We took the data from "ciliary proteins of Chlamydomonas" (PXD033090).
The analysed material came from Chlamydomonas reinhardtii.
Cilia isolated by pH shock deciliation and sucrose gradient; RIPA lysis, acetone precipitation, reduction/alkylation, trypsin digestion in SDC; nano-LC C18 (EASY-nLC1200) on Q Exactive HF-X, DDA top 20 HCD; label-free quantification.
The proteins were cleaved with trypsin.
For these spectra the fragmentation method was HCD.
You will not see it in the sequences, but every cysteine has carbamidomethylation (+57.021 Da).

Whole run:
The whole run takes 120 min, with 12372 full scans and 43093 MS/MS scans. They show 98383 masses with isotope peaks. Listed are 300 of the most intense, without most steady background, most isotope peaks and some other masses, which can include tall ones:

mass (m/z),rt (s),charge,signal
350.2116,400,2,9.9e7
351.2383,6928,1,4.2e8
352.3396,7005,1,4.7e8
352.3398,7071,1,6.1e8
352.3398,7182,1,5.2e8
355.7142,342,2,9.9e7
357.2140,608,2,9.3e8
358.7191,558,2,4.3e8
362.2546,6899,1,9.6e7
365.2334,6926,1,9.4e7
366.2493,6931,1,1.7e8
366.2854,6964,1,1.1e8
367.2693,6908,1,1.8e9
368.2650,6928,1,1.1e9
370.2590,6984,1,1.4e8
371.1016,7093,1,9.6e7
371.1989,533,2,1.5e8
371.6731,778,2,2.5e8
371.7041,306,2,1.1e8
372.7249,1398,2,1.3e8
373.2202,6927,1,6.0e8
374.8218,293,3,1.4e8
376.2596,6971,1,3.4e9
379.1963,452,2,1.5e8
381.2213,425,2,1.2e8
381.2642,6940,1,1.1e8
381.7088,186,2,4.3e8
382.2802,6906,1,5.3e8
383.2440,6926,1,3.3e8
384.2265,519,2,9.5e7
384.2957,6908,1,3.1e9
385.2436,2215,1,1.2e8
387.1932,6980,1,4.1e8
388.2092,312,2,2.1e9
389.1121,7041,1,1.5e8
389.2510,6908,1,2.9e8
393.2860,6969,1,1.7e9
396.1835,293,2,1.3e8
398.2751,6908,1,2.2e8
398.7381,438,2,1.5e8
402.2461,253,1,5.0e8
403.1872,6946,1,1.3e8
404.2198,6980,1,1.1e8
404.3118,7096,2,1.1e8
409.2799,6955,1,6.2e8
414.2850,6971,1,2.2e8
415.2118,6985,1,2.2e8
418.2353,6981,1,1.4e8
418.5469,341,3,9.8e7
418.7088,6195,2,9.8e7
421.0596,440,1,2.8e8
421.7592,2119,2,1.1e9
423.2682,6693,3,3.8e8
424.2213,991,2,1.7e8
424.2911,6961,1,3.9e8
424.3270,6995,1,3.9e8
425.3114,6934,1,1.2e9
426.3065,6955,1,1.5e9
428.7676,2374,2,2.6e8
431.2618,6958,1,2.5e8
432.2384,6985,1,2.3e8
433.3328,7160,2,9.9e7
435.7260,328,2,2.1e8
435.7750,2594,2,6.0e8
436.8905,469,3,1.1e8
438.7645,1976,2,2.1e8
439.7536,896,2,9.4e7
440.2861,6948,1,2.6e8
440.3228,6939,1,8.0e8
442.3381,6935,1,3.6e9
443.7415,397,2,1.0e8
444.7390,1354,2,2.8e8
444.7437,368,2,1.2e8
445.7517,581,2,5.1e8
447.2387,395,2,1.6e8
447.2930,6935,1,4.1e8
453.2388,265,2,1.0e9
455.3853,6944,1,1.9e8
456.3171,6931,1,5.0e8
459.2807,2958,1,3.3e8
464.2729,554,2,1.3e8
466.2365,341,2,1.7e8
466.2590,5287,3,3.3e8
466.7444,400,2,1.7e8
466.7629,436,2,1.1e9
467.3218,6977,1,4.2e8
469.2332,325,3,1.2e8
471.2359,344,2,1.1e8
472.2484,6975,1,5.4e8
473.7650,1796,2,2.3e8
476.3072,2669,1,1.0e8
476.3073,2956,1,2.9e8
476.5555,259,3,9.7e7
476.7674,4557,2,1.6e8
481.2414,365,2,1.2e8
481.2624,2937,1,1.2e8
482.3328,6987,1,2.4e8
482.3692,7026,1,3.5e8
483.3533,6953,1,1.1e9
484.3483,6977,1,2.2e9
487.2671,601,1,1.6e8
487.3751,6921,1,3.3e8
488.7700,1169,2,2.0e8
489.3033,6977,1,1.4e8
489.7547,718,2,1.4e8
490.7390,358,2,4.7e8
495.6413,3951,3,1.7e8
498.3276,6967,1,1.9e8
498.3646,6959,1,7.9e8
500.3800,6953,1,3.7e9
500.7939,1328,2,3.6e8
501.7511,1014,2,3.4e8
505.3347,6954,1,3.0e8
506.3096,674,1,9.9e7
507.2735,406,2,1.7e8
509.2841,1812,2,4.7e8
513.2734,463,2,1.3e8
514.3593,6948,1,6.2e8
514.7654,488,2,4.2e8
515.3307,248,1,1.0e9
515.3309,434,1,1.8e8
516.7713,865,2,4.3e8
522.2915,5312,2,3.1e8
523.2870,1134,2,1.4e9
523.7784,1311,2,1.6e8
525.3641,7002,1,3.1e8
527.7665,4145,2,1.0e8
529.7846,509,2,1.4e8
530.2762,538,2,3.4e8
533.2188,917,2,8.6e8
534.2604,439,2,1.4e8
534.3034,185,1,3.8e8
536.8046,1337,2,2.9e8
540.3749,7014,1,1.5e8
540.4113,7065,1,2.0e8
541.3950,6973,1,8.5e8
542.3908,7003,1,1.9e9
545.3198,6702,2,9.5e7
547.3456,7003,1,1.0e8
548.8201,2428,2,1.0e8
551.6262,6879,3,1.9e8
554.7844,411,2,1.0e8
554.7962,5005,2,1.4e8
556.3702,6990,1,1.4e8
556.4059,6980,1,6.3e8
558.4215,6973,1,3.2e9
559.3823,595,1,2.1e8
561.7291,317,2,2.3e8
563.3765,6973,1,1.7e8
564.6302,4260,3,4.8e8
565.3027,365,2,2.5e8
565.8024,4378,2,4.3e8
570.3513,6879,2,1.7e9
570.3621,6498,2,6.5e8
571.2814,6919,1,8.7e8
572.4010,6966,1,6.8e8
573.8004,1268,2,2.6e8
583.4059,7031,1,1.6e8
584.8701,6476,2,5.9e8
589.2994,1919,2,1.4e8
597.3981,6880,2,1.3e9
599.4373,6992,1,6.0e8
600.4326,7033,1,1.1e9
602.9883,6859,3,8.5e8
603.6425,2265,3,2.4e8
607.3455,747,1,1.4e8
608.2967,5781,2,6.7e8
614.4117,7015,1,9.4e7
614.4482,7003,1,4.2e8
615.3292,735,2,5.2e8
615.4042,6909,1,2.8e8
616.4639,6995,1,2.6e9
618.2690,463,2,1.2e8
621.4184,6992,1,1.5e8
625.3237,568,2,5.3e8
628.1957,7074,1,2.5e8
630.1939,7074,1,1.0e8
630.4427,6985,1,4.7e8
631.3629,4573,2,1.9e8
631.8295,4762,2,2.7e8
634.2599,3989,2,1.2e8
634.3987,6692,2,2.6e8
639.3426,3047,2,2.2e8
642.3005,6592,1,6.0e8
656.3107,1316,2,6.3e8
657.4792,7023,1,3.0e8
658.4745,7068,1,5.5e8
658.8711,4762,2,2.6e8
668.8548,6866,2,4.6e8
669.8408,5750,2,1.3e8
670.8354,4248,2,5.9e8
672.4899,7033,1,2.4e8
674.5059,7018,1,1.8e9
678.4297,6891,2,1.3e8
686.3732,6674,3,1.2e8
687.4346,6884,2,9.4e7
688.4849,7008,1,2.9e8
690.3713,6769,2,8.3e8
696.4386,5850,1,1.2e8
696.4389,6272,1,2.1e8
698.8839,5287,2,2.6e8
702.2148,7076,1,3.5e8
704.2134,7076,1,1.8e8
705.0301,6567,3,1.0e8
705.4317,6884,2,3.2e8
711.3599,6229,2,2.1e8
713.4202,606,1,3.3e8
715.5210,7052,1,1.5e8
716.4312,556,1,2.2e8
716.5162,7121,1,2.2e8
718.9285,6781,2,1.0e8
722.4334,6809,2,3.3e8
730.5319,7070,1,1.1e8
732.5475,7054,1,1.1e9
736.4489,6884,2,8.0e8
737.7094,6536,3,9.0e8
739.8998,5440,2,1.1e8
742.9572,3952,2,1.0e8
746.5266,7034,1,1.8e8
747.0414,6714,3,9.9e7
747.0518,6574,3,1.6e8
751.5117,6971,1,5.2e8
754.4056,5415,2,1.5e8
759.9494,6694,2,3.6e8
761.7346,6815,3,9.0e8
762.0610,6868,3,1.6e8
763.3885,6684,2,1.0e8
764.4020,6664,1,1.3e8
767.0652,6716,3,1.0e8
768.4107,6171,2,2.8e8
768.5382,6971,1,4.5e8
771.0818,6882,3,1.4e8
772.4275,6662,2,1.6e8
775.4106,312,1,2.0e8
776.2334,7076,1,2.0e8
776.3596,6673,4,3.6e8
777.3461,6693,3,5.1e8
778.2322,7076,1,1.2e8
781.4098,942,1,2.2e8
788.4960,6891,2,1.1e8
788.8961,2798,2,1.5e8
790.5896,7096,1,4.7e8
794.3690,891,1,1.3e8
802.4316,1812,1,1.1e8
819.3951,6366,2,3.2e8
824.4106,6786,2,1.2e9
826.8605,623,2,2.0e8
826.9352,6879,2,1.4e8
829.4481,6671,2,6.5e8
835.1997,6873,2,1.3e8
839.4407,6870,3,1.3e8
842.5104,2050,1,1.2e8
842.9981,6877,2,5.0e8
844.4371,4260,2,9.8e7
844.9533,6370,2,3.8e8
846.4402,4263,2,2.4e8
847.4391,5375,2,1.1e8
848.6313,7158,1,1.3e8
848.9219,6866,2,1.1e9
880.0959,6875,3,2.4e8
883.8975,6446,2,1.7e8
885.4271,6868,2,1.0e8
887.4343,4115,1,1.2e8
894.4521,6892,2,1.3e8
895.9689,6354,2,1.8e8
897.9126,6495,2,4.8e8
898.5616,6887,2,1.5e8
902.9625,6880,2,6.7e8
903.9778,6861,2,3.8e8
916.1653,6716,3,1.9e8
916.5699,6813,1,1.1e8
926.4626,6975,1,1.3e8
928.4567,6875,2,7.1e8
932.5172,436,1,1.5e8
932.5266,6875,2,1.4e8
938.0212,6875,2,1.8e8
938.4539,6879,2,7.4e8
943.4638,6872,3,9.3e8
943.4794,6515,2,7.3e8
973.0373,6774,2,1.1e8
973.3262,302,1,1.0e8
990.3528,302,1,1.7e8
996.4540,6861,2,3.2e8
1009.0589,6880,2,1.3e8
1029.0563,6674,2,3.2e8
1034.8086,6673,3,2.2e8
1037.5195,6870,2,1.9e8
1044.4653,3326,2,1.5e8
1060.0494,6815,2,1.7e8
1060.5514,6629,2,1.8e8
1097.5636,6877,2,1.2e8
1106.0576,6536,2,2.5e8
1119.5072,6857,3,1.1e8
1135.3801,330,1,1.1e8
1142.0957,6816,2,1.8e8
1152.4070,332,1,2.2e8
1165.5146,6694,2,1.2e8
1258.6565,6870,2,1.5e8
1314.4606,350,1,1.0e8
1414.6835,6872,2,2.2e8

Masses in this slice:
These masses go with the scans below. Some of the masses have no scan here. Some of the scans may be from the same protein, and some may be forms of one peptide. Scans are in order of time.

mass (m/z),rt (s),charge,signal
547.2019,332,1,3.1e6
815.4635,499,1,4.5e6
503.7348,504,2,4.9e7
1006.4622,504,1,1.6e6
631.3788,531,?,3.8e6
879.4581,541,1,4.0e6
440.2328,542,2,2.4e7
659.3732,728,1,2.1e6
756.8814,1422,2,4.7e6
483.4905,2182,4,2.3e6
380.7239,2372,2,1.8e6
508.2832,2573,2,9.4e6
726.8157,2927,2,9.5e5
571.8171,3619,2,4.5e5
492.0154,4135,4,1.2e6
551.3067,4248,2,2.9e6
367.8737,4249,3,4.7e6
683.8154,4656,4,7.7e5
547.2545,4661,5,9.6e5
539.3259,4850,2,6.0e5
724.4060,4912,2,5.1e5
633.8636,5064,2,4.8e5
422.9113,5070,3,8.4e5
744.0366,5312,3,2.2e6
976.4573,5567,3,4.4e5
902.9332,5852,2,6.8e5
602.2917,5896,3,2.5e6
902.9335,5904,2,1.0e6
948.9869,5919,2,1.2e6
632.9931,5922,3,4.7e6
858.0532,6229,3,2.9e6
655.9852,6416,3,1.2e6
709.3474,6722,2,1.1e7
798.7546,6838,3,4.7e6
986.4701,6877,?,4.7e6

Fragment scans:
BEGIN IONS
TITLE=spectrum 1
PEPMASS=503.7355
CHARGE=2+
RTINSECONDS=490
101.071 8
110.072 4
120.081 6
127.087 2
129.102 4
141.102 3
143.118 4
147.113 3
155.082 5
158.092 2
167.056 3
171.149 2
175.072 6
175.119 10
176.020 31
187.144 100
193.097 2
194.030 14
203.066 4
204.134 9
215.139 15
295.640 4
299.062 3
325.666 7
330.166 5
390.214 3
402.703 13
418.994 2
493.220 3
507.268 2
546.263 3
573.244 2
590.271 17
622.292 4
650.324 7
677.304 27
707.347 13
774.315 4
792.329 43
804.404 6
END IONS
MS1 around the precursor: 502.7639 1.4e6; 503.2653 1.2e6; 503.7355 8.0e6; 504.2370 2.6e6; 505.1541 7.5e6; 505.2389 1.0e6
Assignments: 175.119 -> y1+; 493.220 -> y4+; 590.271 -> y5+; 295.640 -> y5++; 677.304 -> y6+; 792.329 -> y7+; 215.139 -> b2+; 330.166 -> b3+; 158.092 -> y1-NH3+; 573.244 -> y5-NH3+; 774.315 -> y7-H2O+; 187.144 -> a2+; 175.072 -> internal-DS-CO; 203.066 -> internal-DS
Assignment: TLDSPCSAR, probability 0.99
Source protein: Uncharacterized protein (CHLRE_12g545850v5, A8IY81)

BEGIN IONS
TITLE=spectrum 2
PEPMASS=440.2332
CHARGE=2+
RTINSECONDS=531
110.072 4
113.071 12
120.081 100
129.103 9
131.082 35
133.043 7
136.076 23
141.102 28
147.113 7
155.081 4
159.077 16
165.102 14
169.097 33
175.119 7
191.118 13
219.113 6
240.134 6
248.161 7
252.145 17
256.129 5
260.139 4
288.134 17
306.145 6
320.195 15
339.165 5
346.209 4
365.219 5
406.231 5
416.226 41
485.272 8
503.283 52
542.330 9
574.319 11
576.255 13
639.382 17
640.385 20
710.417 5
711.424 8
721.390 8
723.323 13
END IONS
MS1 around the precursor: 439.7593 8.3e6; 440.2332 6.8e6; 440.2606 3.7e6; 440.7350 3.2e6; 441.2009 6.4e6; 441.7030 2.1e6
Assignments: 147.113 -> y1+; 248.161 -> y2+; 406.231 -> y4+; 503.283 -> y5+; 252.145 -> y5++; 574.319 -> y6+; 721.390 -> y7+; 159.077 -> b2+; 306.145 -> b3+; 129.103 -> y1-H2O+; 485.272 -> y5-H2O+; 288.134 -> b3-H2O+; 131.082 -> a2+; 141.102 -> internal-AP-CO; 155.081 -> internal-PG; 169.097 -> internal-AP; 191.118 -> internal-FA-CO; 219.113 -> internal-FA; 256.129 -> internal-PGT; 120.081 -> immonium F
Assignment: GTFAPGTTK, probability 0.99
Source protein: Uncharacterized protein (CHLRE_12g545850v5, A8IY81)

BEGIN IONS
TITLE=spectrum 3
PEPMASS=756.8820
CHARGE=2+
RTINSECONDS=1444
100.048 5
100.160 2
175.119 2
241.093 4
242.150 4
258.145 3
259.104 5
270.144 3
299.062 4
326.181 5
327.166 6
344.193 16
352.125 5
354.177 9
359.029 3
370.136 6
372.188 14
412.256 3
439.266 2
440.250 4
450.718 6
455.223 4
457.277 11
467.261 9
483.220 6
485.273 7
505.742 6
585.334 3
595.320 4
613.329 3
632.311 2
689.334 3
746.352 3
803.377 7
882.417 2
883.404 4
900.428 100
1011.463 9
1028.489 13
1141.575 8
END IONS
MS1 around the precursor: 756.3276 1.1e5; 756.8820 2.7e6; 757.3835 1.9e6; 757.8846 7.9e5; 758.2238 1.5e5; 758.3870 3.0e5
Assignments: 175.119 -> y1+; 632.311 -> y8+; 689.334 -> y9+; 746.352 -> y10+; 803.377 -> y11+; 900.428 -> y12+; 450.718 -> y12++; 1028.489 -> y13+; 1141.575 -> y14+; 259.104 -> b4+; 372.188 -> b5+; 485.273 -> b6+; 613.329 -> b7+; 882.417 -> y12-H2O+; 883.404 -> y12-NH3+; 1011.463 -> y13-NH3+; 505.742 -> y13-H2O++; 241.093 -> b4-H2O+; 354.177 -> b5-H2O+; 467.261 -> b6-H2O+; 595.320 -> b7-H2O+; 344.193 -> a5+; 457.277 -> a6+; 585.334 -> a7+; 242.150 -> internal-LQ; 258.145 -> internal-SGL; 412.256 -> internal-GLLQ
Assignment: GGSGLLQPGGGGGGGATGR, probability 0.99
Source protein: Uncharacterized protein (CHLRE_08g372350v5, A8JEU9)

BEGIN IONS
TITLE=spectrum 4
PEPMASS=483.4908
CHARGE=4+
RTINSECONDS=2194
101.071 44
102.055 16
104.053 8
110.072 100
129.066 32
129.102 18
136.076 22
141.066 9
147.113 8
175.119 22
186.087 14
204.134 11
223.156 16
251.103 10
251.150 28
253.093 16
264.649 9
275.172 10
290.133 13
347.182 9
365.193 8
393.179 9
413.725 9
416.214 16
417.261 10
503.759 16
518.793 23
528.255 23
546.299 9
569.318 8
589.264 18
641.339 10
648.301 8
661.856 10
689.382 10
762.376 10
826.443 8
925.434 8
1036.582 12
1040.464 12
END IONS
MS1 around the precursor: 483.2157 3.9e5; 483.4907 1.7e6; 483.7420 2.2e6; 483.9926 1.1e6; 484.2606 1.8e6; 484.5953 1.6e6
Assignments: 175.119 -> y1+; 417.261 -> y3+; 546.299 -> y4+; 762.376 -> y6+; 925.434 -> y7+; 1040.464 -> y8+; 589.264 -> y9++; 393.179 -> y9+++; 251.150 -> b2+; 365.193 -> b3+; 528.255 -> b4+; 641.339 -> b5+; 503.759 -> b8++; 264.649 -> y4-H2O++; 347.182 -> b3-H2O+; 223.156 -> a2+; 251.103 -> internal-YS; 253.093 -> internal-HD; 102.055 -> immonium E; 110.072 -> immonium H; 136.076 -> immonium Y
Assignment: HLNYLLHDYSEENKR, probability 0.99
Source protein: Uncharacterized protein (CHLRE_08g372350v5, A8JEU9)

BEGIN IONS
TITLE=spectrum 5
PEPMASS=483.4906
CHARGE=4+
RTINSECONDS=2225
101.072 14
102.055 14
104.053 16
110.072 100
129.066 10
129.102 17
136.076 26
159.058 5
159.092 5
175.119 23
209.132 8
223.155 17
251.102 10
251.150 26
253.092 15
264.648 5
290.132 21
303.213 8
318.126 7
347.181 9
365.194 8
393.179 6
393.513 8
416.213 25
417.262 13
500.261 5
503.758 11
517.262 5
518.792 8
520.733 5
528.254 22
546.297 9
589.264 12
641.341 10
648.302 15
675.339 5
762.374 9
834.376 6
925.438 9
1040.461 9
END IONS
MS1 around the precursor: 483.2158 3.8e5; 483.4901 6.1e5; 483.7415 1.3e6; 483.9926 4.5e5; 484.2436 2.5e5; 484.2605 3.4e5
Same precursor as scan 4. Recurring here: scan 4's b8++, y1+, y4+, y6+, y7+, y8+, y9++ and y9+++.
Assignments: 175.119 -> y1+; 303.213 -> y2+; 209.132 -> y3++; 546.297 -> y4+; 675.339 -> y5+; 762.374 -> y6+; 925.438 -> y7+; 1040.461 -> y8+; 520.733 -> y8++; 589.264 -> y9++; 393.179 -> y9+++; 251.150 -> b2+; 365.194 -> b3+; 528.254 -> b4+; 641.341 -> b5+; 503.758 -> b8++; 264.648 -> y4-H2O++; 347.181 -> b3-H2O+; 223.155 -> a2+; 500.261 -> a4+; 251.102 -> internal-YS; 253.092 -> internal-HD; 102.055 -> immonium E; 110.072 -> immonium H; 136.076 -> immonium Y; 393.513 -> y9+++ 13C
Assignment: HLNYLLHDYSEENKR, probability 0.99
Source protein: Uncharacterized protein (CHLRE_08g372350v5, A8JEU9)

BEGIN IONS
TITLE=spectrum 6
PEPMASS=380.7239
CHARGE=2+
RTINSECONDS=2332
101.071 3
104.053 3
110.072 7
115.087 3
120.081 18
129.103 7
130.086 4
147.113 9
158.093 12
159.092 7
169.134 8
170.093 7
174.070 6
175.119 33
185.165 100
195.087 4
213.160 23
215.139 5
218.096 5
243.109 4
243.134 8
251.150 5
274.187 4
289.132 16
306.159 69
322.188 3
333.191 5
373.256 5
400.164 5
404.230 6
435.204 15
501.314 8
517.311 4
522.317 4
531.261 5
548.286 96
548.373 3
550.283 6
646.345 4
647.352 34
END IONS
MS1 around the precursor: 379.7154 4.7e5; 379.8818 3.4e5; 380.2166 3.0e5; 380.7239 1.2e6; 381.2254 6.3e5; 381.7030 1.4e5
Assignments: 147.113 -> y1+; 548.286 -> y5+; 647.352 -> y6+; 213.160 -> b2+; 129.103 -> y1-H2O+; 130.086 -> y1-NH3+; 531.261 -> y5-NH3+; 185.165 -> a2+
Assignment: LVVACAK, probability 0.25 or other, probability 0.75
Source protein: RNA polymerase sigma-70 region 2 domain-containing protein (CHLRE_03g193400v5, A0A2K3DYH9), if the peptide is right

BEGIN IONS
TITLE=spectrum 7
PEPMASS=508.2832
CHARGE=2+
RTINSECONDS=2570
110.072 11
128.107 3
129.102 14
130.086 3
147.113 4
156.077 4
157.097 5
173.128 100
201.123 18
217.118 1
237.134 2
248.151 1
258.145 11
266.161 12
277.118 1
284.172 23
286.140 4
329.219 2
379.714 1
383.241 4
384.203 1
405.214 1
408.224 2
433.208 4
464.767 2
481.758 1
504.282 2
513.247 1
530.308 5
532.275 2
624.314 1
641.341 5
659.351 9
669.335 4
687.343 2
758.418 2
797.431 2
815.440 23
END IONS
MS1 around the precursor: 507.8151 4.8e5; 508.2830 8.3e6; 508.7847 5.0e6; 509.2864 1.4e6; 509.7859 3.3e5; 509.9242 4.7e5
Assignments: 147.113 -> y1+; 284.172 -> y2+; 383.241 -> y3+; 530.308 -> y4+; 659.351 -> y5+; 758.418 -> y6+; 379.714 -> y6++; 815.440 -> y7+; 408.224 -> y7++; 464.767 -> y8++; 201.123 -> b2+; 258.145 -> b3+; 129.102 -> y1-H2O+; 130.086 -> y1-NH3+; 266.161 -> y2-H2O+; 641.341 -> y5-H2O+; 797.431 -> y7-H2O+; 173.128 -> a2+; 157.097 -> internal-GV; 237.134 -> internal-VH; 277.118 -> internal-EF; 286.140 -> internal-GVE; 384.203 -> internal-FVH; 433.208 -> internal-GVEF; 513.247 -> internal-EFVH; 110.072 -> immonium H
Assignment: SLGVEFVHK, probability 0.99
Source protein: Uncharacterized protein (CHLRE_12g545850v5, A8IY81)

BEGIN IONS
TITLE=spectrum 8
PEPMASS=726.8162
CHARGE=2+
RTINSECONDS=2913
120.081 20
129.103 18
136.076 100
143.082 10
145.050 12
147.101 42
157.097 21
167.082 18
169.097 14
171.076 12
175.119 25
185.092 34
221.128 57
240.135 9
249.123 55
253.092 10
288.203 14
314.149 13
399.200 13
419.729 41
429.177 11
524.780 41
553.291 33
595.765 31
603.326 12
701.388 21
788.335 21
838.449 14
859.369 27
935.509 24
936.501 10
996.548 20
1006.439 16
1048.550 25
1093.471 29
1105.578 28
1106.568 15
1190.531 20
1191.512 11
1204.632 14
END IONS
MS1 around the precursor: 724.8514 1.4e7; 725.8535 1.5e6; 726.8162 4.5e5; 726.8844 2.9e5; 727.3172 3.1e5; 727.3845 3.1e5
Assignments: 399.200 -> y3+; 788.335 -> y6+; 859.369 -> y7+; 1006.439 -> y8+; 1093.471 -> y9+; 1190.531 -> y10+; 595.765 -> y10++; 129.103 -> y1-H2O+; 429.177 -> b4-H2O+; 120.081 -> immonium F; 136.076 -> immonium Y
Assignment: (ac)-GYPSFACTQHDK, probability 0.99
Source protein: Uncharacterized protein (CHLRE_08g372350v5, A8JEU9)

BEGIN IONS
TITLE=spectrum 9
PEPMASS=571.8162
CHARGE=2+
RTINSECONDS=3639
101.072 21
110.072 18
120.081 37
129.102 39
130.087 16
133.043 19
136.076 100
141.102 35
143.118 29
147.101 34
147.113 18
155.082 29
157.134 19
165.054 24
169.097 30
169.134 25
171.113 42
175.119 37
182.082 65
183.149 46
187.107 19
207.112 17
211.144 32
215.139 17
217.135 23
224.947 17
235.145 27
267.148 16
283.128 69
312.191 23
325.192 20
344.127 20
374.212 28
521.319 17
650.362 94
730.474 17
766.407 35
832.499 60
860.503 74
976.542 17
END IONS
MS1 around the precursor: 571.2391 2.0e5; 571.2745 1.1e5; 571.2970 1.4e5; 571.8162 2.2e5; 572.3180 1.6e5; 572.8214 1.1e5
Assignments: 182.082 -> y1+; 283.128 -> y2+; 169.097 -> b2+; 521.319 -> b5+; 650.362 -> b6+; 374.212 -> b7++; 860.503 -> b8+; 141.102 -> a2+; 832.499 -> a8+; 183.149 -> internal-PL-CO; 211.144 -> internal-PL; 215.139 -> internal-LT; 312.191 -> internal-PLT; 136.076 -> immonium Y
Assignment: APRPVEPLTY, probability 0.99
Source protein: Uncharacterized protein (CHLRE_12g545850v5, A8IY81)

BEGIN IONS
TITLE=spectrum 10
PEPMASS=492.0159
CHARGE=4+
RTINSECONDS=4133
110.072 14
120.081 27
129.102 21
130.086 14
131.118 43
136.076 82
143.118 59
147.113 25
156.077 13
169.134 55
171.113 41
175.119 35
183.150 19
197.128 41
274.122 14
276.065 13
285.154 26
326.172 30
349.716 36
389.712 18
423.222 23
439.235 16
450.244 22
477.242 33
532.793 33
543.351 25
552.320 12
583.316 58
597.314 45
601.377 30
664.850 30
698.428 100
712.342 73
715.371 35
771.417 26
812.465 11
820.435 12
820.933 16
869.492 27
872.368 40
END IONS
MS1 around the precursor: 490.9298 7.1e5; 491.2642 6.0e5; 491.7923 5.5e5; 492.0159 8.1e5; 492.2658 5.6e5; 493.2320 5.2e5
Assignments: 175.119 -> y1+; 771.417 -> y7+; 532.793 -> y9++; 583.316 -> y10++; 664.850 -> y11++; 715.371 -> y12++; 820.435 -> y14++; 197.128 -> b2+; 326.172 -> b3+; 423.222 -> b4+; 450.244 -> b12+++; 169.134 -> a2+; 110.072 -> immonium H; 136.076 -> immonium Y; 820.933 -> y14++ 13C
Assignment: PVEPLTYTHRPGPMITR, probability 0.99
Source protein: Uncharacterized protein (CHLRE_12g545850v5, A8IY81)

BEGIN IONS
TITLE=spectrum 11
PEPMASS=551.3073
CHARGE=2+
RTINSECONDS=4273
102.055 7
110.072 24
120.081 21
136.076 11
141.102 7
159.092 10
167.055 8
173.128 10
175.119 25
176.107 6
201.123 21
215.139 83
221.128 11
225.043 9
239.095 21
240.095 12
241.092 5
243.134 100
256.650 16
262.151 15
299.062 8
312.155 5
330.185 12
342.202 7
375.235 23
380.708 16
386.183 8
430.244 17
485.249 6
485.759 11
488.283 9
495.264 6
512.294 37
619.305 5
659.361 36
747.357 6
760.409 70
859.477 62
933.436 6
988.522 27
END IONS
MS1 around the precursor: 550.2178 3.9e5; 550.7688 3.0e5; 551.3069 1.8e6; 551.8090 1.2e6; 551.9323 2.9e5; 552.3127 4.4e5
Assignments: 175.119 -> y1+; 262.151 -> y2+; 375.235 -> y3+; 512.294 -> y4+; 256.650 -> y4++; 659.361 -> y5+; 330.185 -> y5++; 760.409 -> y6+; 380.708 -> y6++; 859.477 -> y7+; 430.244 -> y7++; 988.522 -> y8+; 243.134 -> b2+; 342.202 -> b3+; 495.264 -> y4-NH3+; 485.759 -> y8-H2O++; 215.139 -> a2+; 173.128 -> internal-VT-CO; 201.123 -> internal-VT; 386.183 -> internal-TFH; 485.249 -> internal-VTFH; 102.055 -> immonium E; 110.072 -> immonium H; 120.081 -> immonium F
Assignment: IEVTFHLSR, probability 0.99
Source protein: Uncharacterized protein (CHLRE_12g545850v5, A8IY81)

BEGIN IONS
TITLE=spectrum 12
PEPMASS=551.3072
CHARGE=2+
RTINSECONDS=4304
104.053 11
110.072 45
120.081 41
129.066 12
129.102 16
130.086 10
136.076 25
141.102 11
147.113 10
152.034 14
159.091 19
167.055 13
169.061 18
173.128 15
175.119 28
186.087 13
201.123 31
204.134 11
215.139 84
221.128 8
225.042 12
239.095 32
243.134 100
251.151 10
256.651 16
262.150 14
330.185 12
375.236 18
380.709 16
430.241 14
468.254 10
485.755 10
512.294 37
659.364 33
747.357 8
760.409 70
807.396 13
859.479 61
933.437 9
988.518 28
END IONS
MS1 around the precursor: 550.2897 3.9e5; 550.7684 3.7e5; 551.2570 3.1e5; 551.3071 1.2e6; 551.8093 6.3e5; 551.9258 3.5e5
Same precursor as scan 11. The peaks in common include that scan's y4++, y5+, y5++, y6+, y6++, y7+, y7++ and y8+.
Assignments: 175.119 -> y1+; 262.150 -> y2+; 375.236 -> y3+; 512.294 -> y4+; 256.651 -> y4++; 659.364 -> y5+; 330.185 -> y5++; 760.409 -> y6+; 380.709 -> y6++; 859.479 -> y7+; 430.241 -> y7++; 988.518 -> y8+; 243.134 -> b2+; 485.755 -> y8-H2O++; 215.139 -> a2+; 173.128 -> internal-VT-CO; 201.123 -> internal-VT; 251.151 -> internal-HL; 110.072 -> immonium H; 120.081 -> immonium F
Assignment: IEVTFHLSR, probability 0.99
Source protein: Uncharacterized protein (CHLRE_12g545850v5, A8IY81)

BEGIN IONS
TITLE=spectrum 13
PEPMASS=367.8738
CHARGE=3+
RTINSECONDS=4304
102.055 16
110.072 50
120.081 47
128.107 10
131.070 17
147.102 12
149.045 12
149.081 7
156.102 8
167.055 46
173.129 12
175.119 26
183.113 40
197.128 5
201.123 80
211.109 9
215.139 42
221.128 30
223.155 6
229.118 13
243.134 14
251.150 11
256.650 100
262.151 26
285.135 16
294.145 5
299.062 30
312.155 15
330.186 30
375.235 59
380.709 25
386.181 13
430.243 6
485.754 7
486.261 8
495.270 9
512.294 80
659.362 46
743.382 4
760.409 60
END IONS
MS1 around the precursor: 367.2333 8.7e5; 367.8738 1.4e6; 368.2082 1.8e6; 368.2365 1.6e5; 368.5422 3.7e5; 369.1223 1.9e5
Same neutral mass as scan 12, at another charge and at about the same time. The peaks in common include scan 12's y3+, y4+, y4++, y5+, y5++, y6+, y6++ and y7++.
Assignments: 175.119 -> y1+; 262.151 -> y2+; 375.235 -> y3+; 512.294 -> y4+; 256.650 -> y4++; 659.362 -> y5+; 330.186 -> y5++; 760.409 -> y6+; 380.709 -> y6++; 430.243 -> y7++; 243.134 -> b2+; 495.270 -> y4-NH3+; 743.382 -> y6-NH3+; 485.754 -> y8-H2O++; 215.139 -> a2+; 173.129 -> internal-VT-CO; 183.113 -> internal-VT-H2O; 201.123 -> internal-VT; 211.109 -> internal-EV-H2O; 223.155 -> internal-HL-CO; 229.118 -> internal-EV; 251.150 -> internal-HL; 285.135 -> internal-FH; 386.181 -> internal-TFH; 102.055 -> immonium E; 110.072 -> immonium H; 120.081 -> immonium F; 486.261 -> y8-H2O++ 13C
Assignment: IEVTFHLSR, probability 0.99
Source protein: Uncharacterized protein (CHLRE_12g545850v5, A8IY81)

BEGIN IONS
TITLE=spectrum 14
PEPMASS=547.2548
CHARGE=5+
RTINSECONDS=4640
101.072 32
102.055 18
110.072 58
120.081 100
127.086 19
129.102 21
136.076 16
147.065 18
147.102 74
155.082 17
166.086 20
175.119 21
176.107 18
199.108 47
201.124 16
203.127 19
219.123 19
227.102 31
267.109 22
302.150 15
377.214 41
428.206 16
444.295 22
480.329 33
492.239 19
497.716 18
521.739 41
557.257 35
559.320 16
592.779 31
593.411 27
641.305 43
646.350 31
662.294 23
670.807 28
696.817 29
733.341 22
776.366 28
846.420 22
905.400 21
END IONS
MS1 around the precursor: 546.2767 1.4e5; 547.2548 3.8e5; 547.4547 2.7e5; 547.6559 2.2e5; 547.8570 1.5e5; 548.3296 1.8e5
Assignments: 175.119 -> y1+; 377.214 -> y3+; 492.239 -> y4+; 776.366 -> y6+; 905.400 -> y7+; 521.739 -> y8++; 557.257 -> y9++; 592.779 -> y10++; 641.305 -> y11++; 227.102 -> b2+; 497.716 -> b9++; 662.294 -> b12++; 696.817 -> y12-NH3++; 199.108 -> a2+; 127.086 -> internal-GP-CO; 155.082 -> internal-GP; 267.109 -> internal-EH; 302.150 -> internal-GPF; 101.072 -> immonium Q; 102.055 -> immonium E; 110.072 -> immonium H; 120.081 -> immonium F
Assignment: PEGPFEAEHITDQPAAHEHFDTTR, probability 0.99
Source protein: Uncharacterized protein (CHLRE_12g545850v5, A8IY81)

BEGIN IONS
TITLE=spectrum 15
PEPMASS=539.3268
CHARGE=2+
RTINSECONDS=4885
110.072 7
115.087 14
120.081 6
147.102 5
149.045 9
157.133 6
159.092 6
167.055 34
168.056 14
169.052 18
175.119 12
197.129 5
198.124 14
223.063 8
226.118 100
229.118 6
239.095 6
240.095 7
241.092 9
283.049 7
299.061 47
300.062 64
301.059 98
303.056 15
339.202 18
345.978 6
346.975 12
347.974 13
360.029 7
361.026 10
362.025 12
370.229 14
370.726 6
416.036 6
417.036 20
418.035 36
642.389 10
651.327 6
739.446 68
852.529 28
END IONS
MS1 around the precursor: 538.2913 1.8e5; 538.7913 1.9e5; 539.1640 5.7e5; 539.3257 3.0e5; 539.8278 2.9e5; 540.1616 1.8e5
Assignments: 175.119 -> y1+; 642.389 -> y6+; 739.446 -> y7+; 370.229 -> y7++; 852.529 -> y8+; 226.118 -> b2+; 339.202 -> b3+; 198.124 -> a2+
Assignment: PQLPPLTGVR, probability 0.70 or other, probability 0.30
Source protein: Uncharacterized protein (CHLRE_12g545850v5, A8IY81), if the peptide is right

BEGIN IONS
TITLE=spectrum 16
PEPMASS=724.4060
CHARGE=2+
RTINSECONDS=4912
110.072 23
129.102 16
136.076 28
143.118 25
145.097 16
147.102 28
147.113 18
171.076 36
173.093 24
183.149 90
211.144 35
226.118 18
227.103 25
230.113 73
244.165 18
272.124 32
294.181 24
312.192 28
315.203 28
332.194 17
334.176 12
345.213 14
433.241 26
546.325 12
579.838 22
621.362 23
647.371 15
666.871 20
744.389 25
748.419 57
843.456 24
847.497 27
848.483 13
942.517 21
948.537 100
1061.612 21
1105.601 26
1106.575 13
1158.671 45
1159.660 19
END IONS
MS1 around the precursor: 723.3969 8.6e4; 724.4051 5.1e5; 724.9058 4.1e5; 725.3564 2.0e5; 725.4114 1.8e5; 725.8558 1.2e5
Assignments: no assignments
Assignment: no peptide assigned

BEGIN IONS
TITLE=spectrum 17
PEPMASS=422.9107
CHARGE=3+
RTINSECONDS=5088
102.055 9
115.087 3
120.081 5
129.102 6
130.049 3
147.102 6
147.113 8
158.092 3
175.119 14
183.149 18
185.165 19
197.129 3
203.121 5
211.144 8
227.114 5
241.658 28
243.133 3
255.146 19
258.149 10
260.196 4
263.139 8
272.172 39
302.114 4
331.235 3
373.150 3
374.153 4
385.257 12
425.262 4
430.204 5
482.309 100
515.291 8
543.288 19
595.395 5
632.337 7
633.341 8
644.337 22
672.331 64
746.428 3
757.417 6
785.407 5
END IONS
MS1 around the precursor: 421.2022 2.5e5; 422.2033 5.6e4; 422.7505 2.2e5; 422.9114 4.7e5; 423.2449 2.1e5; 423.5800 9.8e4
Assignments: 175.119 -> y1+; 272.172 -> y2+; 385.257 -> y3+; 482.309 -> y4+; 241.658 -> y4++; 595.395 -> y5+; 430.204 -> b4+; 543.288 -> b5+; 672.331 -> b6+; 158.092 -> y1-NH3+; 255.146 -> y2-NH3+; 227.114 -> b2-NH3+; 515.291 -> a5+; 644.337 -> a6+; 183.149 -> internal-LP-CO; 211.144 -> internal-LP; 243.133 -> internal-LE; 102.055 -> immonium E
Assignment: SREGLELPLPR, probability 0.99
Source protein: Uncharacterized protein (CHLRE_12g545850v5, A8IY81)

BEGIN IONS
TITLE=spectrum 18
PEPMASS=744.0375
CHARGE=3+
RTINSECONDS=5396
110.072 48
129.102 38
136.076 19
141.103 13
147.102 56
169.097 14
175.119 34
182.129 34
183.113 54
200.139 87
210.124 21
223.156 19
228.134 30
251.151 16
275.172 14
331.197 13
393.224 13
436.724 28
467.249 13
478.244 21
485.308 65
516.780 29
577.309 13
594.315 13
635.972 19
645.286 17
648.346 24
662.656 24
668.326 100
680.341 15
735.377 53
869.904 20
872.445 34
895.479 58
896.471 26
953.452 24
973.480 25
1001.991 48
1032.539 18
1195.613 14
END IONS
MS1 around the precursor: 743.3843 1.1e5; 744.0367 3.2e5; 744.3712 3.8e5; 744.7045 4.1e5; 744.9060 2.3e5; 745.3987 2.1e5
Assignments: 175.119 -> y1+; 478.244 -> y4+; 577.309 -> y5+; 648.346 -> y6+; 735.377 -> y7+; 872.445 -> y8+; 436.724 -> y8++; 973.480 -> y9+; 953.452 -> y18++; 635.972 -> y18+++; 1001.991 -> y19++; 668.326 -> y19+++; 228.134 -> b2+; 594.315 -> b6+; 210.124 -> b2-H2O+; 200.139 -> a2+; 141.103 -> internal-PA-CO; 169.097 -> internal-PA; 645.286 -> internal-PPATYD; 110.072 -> immonium H; 136.076 -> immonium Y
Assignment: QVPPATYDGTNITHSAVATMR, probability 0.99
Source protein: Uncharacterized protein (CHLRE_08g372350v5, A8JEU9)

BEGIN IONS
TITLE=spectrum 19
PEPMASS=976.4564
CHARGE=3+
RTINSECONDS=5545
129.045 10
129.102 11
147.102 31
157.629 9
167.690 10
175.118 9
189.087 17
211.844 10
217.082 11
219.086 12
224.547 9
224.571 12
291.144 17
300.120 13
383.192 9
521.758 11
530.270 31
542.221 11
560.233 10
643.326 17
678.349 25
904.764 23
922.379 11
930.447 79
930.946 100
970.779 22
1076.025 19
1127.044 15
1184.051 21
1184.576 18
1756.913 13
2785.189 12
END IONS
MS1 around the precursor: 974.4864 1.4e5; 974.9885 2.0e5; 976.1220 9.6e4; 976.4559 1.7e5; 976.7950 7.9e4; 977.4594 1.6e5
Assignments: 175.118 -> y1+; 530.270 -> y10++; 678.349 -> y13++; 930.447 -> y17++; 1076.025 -> y19++; 217.082 -> b2+; 560.233 -> b5+; 521.758 -> y10-NH3++; 300.120 -> b3-H2O+; 542.221 -> b5-H2O+; 189.087 -> a2+; 930.946 -> y17++ 13C
Assignment: DTTNQDTYKPFEMAPQPGSMTGRPTR isolated at M+1, probability 0.90
Source protein: Uncharacterized protein (CHLRE_12g545850v5, A8IY81)

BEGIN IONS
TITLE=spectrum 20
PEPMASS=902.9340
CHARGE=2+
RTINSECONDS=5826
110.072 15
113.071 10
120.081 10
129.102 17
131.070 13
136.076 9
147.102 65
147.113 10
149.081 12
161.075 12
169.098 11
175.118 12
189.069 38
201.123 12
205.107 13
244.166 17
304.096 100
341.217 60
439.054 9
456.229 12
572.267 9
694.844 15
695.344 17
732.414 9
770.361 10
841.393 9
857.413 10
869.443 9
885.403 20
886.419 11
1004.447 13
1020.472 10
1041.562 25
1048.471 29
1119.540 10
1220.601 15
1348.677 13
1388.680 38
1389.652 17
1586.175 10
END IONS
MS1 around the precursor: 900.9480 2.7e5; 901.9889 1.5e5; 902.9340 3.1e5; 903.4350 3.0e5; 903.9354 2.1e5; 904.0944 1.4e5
Assignments: 147.113 -> y1+; 244.166 -> y2+; 341.217 -> y3+; 869.443 -> y7+; 1119.540 -> y9+; 1220.601 -> y10+; 1388.680 -> y12+; 694.844 -> y12++; 189.069 -> b2+; 304.096 -> b3+; 129.102 -> y1-H2O+; 161.075 -> a2+; 169.098 -> internal-PA; 110.072 -> immonium H; 136.076 -> immonium Y; 695.344 -> y12++ 13C
Assignment: GMDLPATSYVEHYPPK, probability 0.99
Source protein: Uncharacterized protein (CHLRE_12g545850v5, A8IY81)

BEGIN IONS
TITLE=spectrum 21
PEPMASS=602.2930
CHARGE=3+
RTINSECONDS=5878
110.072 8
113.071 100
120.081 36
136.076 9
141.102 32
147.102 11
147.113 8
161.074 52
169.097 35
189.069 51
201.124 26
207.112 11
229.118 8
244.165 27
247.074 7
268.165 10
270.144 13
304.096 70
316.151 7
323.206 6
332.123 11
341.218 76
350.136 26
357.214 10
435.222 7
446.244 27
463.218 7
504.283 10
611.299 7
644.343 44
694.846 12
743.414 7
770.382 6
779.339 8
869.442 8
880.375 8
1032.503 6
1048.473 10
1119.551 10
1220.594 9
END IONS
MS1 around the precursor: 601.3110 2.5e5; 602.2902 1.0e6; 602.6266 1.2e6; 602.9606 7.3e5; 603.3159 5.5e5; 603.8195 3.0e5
The same neutral mass as scan 20, at another charge. Shared peaks include that scan's b2+, b3+, y1+, y2+, y3+, y9+, y10+ and y12++.
Assignments: 147.113 -> y1+; 244.165 -> y2+; 341.218 -> y3+; 504.283 -> y4+; 770.382 -> y6+; 1119.551 -> y9+; 1220.594 -> y10+; 694.846 -> y12++; 189.069 -> b2+; 304.096 -> b3+; 323.206 -> y3-H2O+; 161.074 -> a2+; 141.102 -> internal-PA-CO; 169.097 -> internal-PA; 201.124 -> internal-DL-CO; 229.118 -> internal-DL; 247.074 -> internal-MD; 270.144 -> internal-PAT; 110.072 -> immonium H; 136.076 -> immonium Y
Assignment: GMDLPATSYVEHYPPK, probability 0.99
Source protein: Uncharacterized protein (CHLRE_12g545850v5, A8IY81)

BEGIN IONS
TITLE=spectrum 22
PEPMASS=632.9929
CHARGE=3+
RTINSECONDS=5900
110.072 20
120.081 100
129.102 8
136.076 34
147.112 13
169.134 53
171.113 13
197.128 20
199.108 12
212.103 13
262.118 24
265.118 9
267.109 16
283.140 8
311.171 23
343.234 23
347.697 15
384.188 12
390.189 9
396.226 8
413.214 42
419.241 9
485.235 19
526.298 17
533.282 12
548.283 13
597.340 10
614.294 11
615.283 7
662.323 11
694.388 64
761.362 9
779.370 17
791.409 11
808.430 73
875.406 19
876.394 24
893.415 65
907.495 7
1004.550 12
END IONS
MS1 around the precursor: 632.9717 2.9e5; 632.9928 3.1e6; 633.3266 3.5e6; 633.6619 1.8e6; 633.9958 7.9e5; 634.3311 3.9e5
Assignments: 147.112 -> y1+; 413.214 -> y3+; 526.298 -> y4+; 597.340 -> y5+; 694.388 -> y6+; 347.697 -> y6++; 808.430 -> y7+; 907.495 -> y8+; 1004.550 -> y9+; 199.108 -> b2+; 485.235 -> b5+; 779.370 -> b7+; 893.415 -> b8+; 129.102 -> y1-H2O+; 791.409 -> y7-NH3+; 614.294 -> b6-H2O+; 761.362 -> b7-H2O+; 875.406 -> b8-H2O+; 876.394 -> b8-NH3+; 171.113 -> a2+; 169.134 -> internal-PV-CO; 197.128 -> internal-PV; 212.103 -> internal-NP; 262.118 -> internal-FN; 267.109 -> internal-HE; 283.140 -> internal-NPA; 311.171 -> internal-NPV; 384.188 -> internal-PTGQ; 396.226 -> internal-NPAL; 419.241 -> internal-PALH; 548.283 -> internal-PALHE; 110.072 -> immonium H; 120.081 -> immonium F
Assignment: TPTGQFFNPVNPALHEK, probability 0.98
Source protein: Uncharacterized protein (CHLRE_08g372350v5, A8JEU9)

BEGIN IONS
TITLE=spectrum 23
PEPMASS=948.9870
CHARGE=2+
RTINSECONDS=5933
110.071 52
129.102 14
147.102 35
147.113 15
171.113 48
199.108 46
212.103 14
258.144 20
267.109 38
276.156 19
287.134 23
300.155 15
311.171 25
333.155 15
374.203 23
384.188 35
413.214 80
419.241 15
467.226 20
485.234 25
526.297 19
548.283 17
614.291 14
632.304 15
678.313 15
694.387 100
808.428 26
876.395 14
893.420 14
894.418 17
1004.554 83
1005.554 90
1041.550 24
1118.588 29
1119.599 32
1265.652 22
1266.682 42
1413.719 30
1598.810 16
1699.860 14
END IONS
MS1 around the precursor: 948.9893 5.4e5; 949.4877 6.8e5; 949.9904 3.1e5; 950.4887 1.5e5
Same neutral mass as scan 22, at another charge. Recurring here: that scan's b5+, b8+, y1+, y3+, y4+, y6+, y7+ and y9+.
Assignments: 147.113 -> y1+; 276.156 -> y2+; 413.214 -> y3+; 526.297 -> y4+; 694.387 -> y6+; 808.428 -> y7+; 1004.554 -> y9+; 1118.588 -> y10+; 1265.652 -> y11+; 199.108 -> b2+; 300.155 -> b3+; 485.234 -> b5+; 632.304 -> b6+; 893.420 -> b8+; 129.102 -> y1-H2O+; 258.144 -> y2-H2O+; 467.226 -> b5-H2O+; 614.291 -> b6-H2O+; 876.395 -> b8-NH3+; 171.113 -> a2+; 212.103 -> internal-NP; 267.109 -> internal-HE; 287.134 -> internal-TGQ; 311.171 -> internal-NPV; 333.155 -> internal-GQF; 384.188 -> internal-PTGQ; 419.241 -> internal-PALH; 548.283 -> internal-PALHE; 110.071 -> immonium H; 1005.554 -> y9+ 13C; 1119.599 -> y10+ 13C
Assignment: TPTGQFFNPVNPALHEK, probability 0.99
Source protein: Uncharacterized protein (CHLRE_08g372350v5, A8JEU9)

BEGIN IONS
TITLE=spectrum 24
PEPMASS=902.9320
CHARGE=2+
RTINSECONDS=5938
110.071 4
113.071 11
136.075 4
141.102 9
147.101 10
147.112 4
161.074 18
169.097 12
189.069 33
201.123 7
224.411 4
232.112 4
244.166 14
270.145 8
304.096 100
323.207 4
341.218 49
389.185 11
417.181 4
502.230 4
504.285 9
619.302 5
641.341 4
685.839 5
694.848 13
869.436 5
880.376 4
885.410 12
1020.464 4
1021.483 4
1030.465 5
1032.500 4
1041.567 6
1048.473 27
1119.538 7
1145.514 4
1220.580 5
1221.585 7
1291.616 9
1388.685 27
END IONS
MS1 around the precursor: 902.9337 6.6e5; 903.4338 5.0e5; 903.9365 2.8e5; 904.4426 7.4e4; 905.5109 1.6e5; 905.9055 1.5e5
Same precursor as scan 20, but 2 min later. Shared peaks include scan 20's y1+, y2+, y3+, y7+, y9+, y10+, y12+ and y12++.
Assignments: 147.112 -> y1+; 244.166 -> y2+; 341.218 -> y3+; 504.285 -> y4+; 641.341 -> y5+; 869.436 -> y7+; 1032.500 -> y8+; 1119.538 -> y9+; 1220.580 -> y10+; 1291.616 -> y11+; 1388.685 -> y12+; 694.848 -> y12++; 189.069 -> b2+; 304.096 -> b3+; 417.181 -> b4+; 323.207 -> y3-H2O+; 685.839 -> y12-H2O++; 161.074 -> a2+; 389.185 -> a4+; 141.102 -> internal-PA-CO; 169.097 -> internal-PA; 270.145 -> internal-PAT; 110.071 -> immonium H; 136.075 -> immonium Y; 1221.585 -> y10+ 13C
Assignment: GMDLPATSYVEHYPPK, probability 0.99
Source protein: Uncharacterized protein (CHLRE_12g545850v5, A8IY81)

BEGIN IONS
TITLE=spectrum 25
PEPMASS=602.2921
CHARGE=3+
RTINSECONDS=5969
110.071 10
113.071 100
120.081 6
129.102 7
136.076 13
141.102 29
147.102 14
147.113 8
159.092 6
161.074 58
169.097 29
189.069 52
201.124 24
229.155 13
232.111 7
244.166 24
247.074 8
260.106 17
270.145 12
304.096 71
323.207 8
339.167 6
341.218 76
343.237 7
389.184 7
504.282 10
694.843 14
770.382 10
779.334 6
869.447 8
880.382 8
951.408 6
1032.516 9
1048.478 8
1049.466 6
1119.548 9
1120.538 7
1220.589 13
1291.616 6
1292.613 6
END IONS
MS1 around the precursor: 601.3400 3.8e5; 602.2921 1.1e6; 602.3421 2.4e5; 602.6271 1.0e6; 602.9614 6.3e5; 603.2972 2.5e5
The same neutral mass as scan 20, at another charge, but 2 min later. Recurring here: that scan's b3+, y1+, y2+, y3+, y7+, y9+, y10+ and y12++.
Assignments: 147.113 -> y1+; 244.166 -> y2+; 341.218 -> y3+; 504.282 -> y4+; 770.382 -> y6+; 869.447 -> y7+; 1032.516 -> y8+; 1119.548 -> y9+; 1220.589 -> y10+; 694.843 -> y12++; 189.069 -> b2+; 304.096 -> b3+; 129.102 -> y1-H2O+; 323.207 -> y3-H2O+; 161.074 -> a2+; 141.102 -> internal-PA-CO; 169.097 -> internal-PA; 247.074 -> internal-MD; 270.145 -> internal-PAT; 110.071 -> immonium H; 136.076 -> immonium Y
Assignment: GMDLPATSYVEHYPPK, probability 0.99
Source protein: Uncharacterized protein (CHLRE_12g545850v5, A8IY81)

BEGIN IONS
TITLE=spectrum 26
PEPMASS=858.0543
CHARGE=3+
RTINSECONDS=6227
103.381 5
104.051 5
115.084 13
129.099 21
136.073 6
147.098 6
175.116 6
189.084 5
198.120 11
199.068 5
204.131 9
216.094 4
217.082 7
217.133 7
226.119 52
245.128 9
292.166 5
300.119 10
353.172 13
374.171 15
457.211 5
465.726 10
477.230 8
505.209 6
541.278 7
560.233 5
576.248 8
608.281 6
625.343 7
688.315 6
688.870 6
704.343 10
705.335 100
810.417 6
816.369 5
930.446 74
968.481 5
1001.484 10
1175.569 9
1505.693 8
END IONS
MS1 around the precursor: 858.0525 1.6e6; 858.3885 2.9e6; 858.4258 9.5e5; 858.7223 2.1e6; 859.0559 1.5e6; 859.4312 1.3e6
Assignments: 608.281 -> y6+; 705.335 -> y7+; 353.172 -> y7++; 930.446 -> y9+; 465.726 -> y9++; 1001.484 -> y10+; 1505.693 -> y14+; 217.082 -> b2+; 560.233 -> b5+; 688.315 -> y7-NH3+; 816.369 -> y8-NH3+; 457.211 -> y9-NH3++; 300.119 -> b3-H2O+; 217.133 -> internal-PF-CO; 226.119 -> internal-PQ; 245.128 -> internal-PF; 292.166 -> internal-YK; 374.171 -> internal-PFE; 505.209 -> internal-PFEM; 576.248 -> internal-PFEMA; 104.051 -> immonium M
Assignment: DTTNQDTYKPFEMAPQPGSMTGR, probability 0.90
Source protein: Uncharacterized protein (CHLRE_12g545850v5, A8IY81)

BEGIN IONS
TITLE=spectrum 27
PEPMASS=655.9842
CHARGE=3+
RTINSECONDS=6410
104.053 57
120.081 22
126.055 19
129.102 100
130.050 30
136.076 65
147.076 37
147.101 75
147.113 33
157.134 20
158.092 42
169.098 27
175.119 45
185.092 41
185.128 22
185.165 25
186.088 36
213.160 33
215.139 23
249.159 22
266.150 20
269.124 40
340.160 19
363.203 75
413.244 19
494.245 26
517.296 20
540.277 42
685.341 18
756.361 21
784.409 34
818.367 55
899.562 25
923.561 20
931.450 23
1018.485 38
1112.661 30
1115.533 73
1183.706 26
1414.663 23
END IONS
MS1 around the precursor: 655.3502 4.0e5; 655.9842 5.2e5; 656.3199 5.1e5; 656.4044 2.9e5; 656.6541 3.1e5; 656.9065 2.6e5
Assignments: 175.119 -> y1+; 540.277 -> y4+; 818.367 -> y6+; 931.450 -> y7+; 1018.485 -> y8+; 1115.533 -> y9+; 1414.663 -> y12+; 756.361 -> y13++; 186.088 -> b2+; 269.124 -> b3-H2O+; 340.160 -> b4-H2O+; 158.092 -> a2+; 169.098 -> internal-AP; 185.092 -> internal-PS; 266.150 -> internal-APP; 363.203 -> internal-APPP; 494.245 -> internal-PPPAM; 104.053 -> immonium M; 136.076 -> immonium Y
Assignment: NATAPPPAMPSIYDTTYR, probability 0.99
Source protein: Uncharacterized protein (CHLRE_12g545850v5, A8IY81)

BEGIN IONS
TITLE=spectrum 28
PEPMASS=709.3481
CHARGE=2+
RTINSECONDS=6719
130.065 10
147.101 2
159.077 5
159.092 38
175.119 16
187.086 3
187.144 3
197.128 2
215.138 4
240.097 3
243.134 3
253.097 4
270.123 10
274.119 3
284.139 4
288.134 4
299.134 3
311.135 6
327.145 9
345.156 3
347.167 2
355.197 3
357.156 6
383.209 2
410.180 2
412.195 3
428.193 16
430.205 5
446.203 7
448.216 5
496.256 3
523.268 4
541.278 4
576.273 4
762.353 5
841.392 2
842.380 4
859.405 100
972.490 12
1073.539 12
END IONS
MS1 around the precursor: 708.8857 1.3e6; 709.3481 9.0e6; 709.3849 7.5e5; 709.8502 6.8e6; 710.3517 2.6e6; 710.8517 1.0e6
Assignments: 175.119 -> y1+; 347.167 -> y3+; 448.216 -> y4+; 576.273 -> y5+; 762.353 -> y6+; 859.405 -> y7+; 430.205 -> y7++; 972.490 -> y8+; 1073.539 -> y9+; 159.077 -> b2+; 345.156 -> b3+; 446.203 -> b4+; 841.392 -> y7-H2O+; 842.380 -> y7-NH3+; 327.145 -> b3-H2O+; 428.193 -> b4-H2O+; 541.278 -> b5-H2O+; 187.144 -> internal-TL-CO; 197.128 -> internal-TL-H2O; 215.138 -> internal-TL; 270.123 -> internal-WT-H2O; 274.119 -> internal-SW; 284.139 -> internal-PW; 288.134 -> internal-WT; 412.195 -> internal-PWQ; 159.092 -> immonium W
Assignment: ASWTLPWQTGDR, probability 0.99
Source protein: Uncharacterized protein (CHLRE_08g372350v5, A8JEU9)

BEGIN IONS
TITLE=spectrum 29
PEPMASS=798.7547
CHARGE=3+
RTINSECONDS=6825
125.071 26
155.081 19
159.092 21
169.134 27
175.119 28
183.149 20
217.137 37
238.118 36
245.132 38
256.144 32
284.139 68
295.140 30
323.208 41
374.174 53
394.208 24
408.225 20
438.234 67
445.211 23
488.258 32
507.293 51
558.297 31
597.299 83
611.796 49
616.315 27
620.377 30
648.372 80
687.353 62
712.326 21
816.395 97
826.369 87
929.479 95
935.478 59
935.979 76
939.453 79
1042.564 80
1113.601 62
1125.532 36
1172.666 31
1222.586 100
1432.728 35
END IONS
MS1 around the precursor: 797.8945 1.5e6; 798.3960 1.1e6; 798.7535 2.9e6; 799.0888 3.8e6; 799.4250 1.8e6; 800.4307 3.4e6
Assignments: 175.119 -> y1+; 597.299 -> y5+; 712.326 -> y6+; 826.369 -> y7+; 939.453 -> y8+; 1125.532 -> y9+; 1222.586 -> y10+; 611.796 -> y10++; 1432.728 -> y12+; 935.478 -> y16++; 1172.666 -> b12+; 394.208 -> b5-H2O+; 507.293 -> b6-H2O+; 155.081 -> internal-GP; 256.144 -> internal-PW-CO; 284.139 -> internal-PW; 323.208 -> internal-PPK; 438.234 -> internal-PPKD; 648.372 -> internal-PPKDPL; 159.092 -> immonium W; 935.979 -> y16++ 13C
Assignment: VGPGTIPPKDPLPWLNDGTTYR, probability 0.90
Source protein: Uncharacterized protein (CHLRE_12g545850v5, A8IY81)

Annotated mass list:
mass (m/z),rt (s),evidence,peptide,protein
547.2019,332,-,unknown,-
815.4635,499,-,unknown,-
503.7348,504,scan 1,TLDSPCSAR,Uncharacterized protein (A8IY81)
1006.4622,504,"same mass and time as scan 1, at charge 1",TLDSPCSAR,Uncharacterized protein (A8IY81)
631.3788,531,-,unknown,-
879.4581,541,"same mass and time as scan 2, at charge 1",GTFAPGTTK,Uncharacterized protein (A8IY81)
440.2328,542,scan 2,GTFAPGTTK,Uncharacterized protein (A8IY81)
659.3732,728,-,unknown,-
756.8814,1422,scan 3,GGSGLLQPGGGGGGGATGR,Uncharacterized protein (A8JEU9)
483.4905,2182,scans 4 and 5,HLNYLLHDYSEENKR,Uncharacterized protein (A8JEU9)
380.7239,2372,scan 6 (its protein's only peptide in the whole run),LVVACAK (only a guess),"RNA polymerase sigma-70 region 2 domain-containing protein (A0A2K3DYH9), if the peptide is right (rests on one peptide)"
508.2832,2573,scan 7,SLGVEFVHK,Uncharacterized protein (A8IY81)
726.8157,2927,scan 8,(ac)-GYPSFACTQHDK,Uncharacterized protein (A8JEU9)
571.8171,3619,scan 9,APRPVEPLTY,Uncharacterized protein (A8IY81)
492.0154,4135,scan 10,PVEPLTYTHRPGPMITR,Uncharacterized protein (A8IY81)
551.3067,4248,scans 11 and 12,IEVTFHLSR,Uncharacterized protein (A8IY81)
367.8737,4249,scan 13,IEVTFHLSR,Uncharacterized protein (A8IY81)
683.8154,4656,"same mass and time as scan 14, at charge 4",PEGPFEAEHITDQPAAHEHFDTTR,Uncharacterized protein (A8IY81)
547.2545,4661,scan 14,PEGPFEAEHITDQPAAHEHFDTTR,Uncharacterized protein (A8IY81)
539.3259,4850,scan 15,PQLPPLTGVR (uncertain),"Uncharacterized protein (A8IY81), if the peptide is right"
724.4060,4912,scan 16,unknown,-
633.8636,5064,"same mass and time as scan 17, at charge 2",SREGLELPLPR,Uncharacterized protein (A8IY81)
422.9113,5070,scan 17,SREGLELPLPR,Uncharacterized protein (A8IY81)
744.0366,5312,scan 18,QVPPATYDGTNITHSAVATMR,Uncharacterized protein (A8JEU9)
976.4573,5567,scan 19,DTTNQDTYKPFEMAPQPGSMTGRPTR isolated at M+1,Uncharacterized protein (A8IY81)
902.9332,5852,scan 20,GMDLPATSYVEHYPPK,Uncharacterized protein (A8IY81)
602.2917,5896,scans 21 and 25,GMDLPATSYVEHYPPK,Uncharacterized protein (A8IY81)
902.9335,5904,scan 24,GMDLPATSYVEHYPPK,Uncharacterized protein (A8IY81)
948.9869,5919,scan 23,TPTGQFFNPVNPALHEK,Uncharacterized protein (A8JEU9)
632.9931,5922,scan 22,TPTGQFFNPVNPALHEK,Uncharacterized protein (A8JEU9)
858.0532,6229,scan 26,DTTNQDTYKPFEMAPQPGSMTGR,Uncharacterized protein (A8IY81)
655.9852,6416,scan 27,NATAPPPAMPSIYDTTYR,Uncharacterized protein (A8IY81)
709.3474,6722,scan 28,ASWTLPWQTGDR,Uncharacterized protein (A8JEU9)
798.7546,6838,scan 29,VGPGTIPPKDPLPWLNDGTTYR,Uncharacterized protein (A8IY81)
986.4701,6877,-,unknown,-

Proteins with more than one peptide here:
- Scans 1, 2, 7, 9, 10, 11, 12, 13, 14, 17, 19, 20, 21, 24, 25, 26, 27 and 29: 13 peptides of Uncharacterized protein (CHLRE_12g545850v5, A8IY81). These scans cover residues 9-17, 35-58, 67-82, 116-179, 191-212, 263-273, 275-283, 296-304 and 353-361 of its 391 residues. Scan 15 may belong here too.
- Scans 3, 4, 5, 8, 18, 22, 23 and 28: 6 peptides of Uncharacterized protein (CHLRE_08g372350v5, A8JEU9). These scans cover residues 2-13, 23-37, 86-142 and 215-226 of its 256 residues.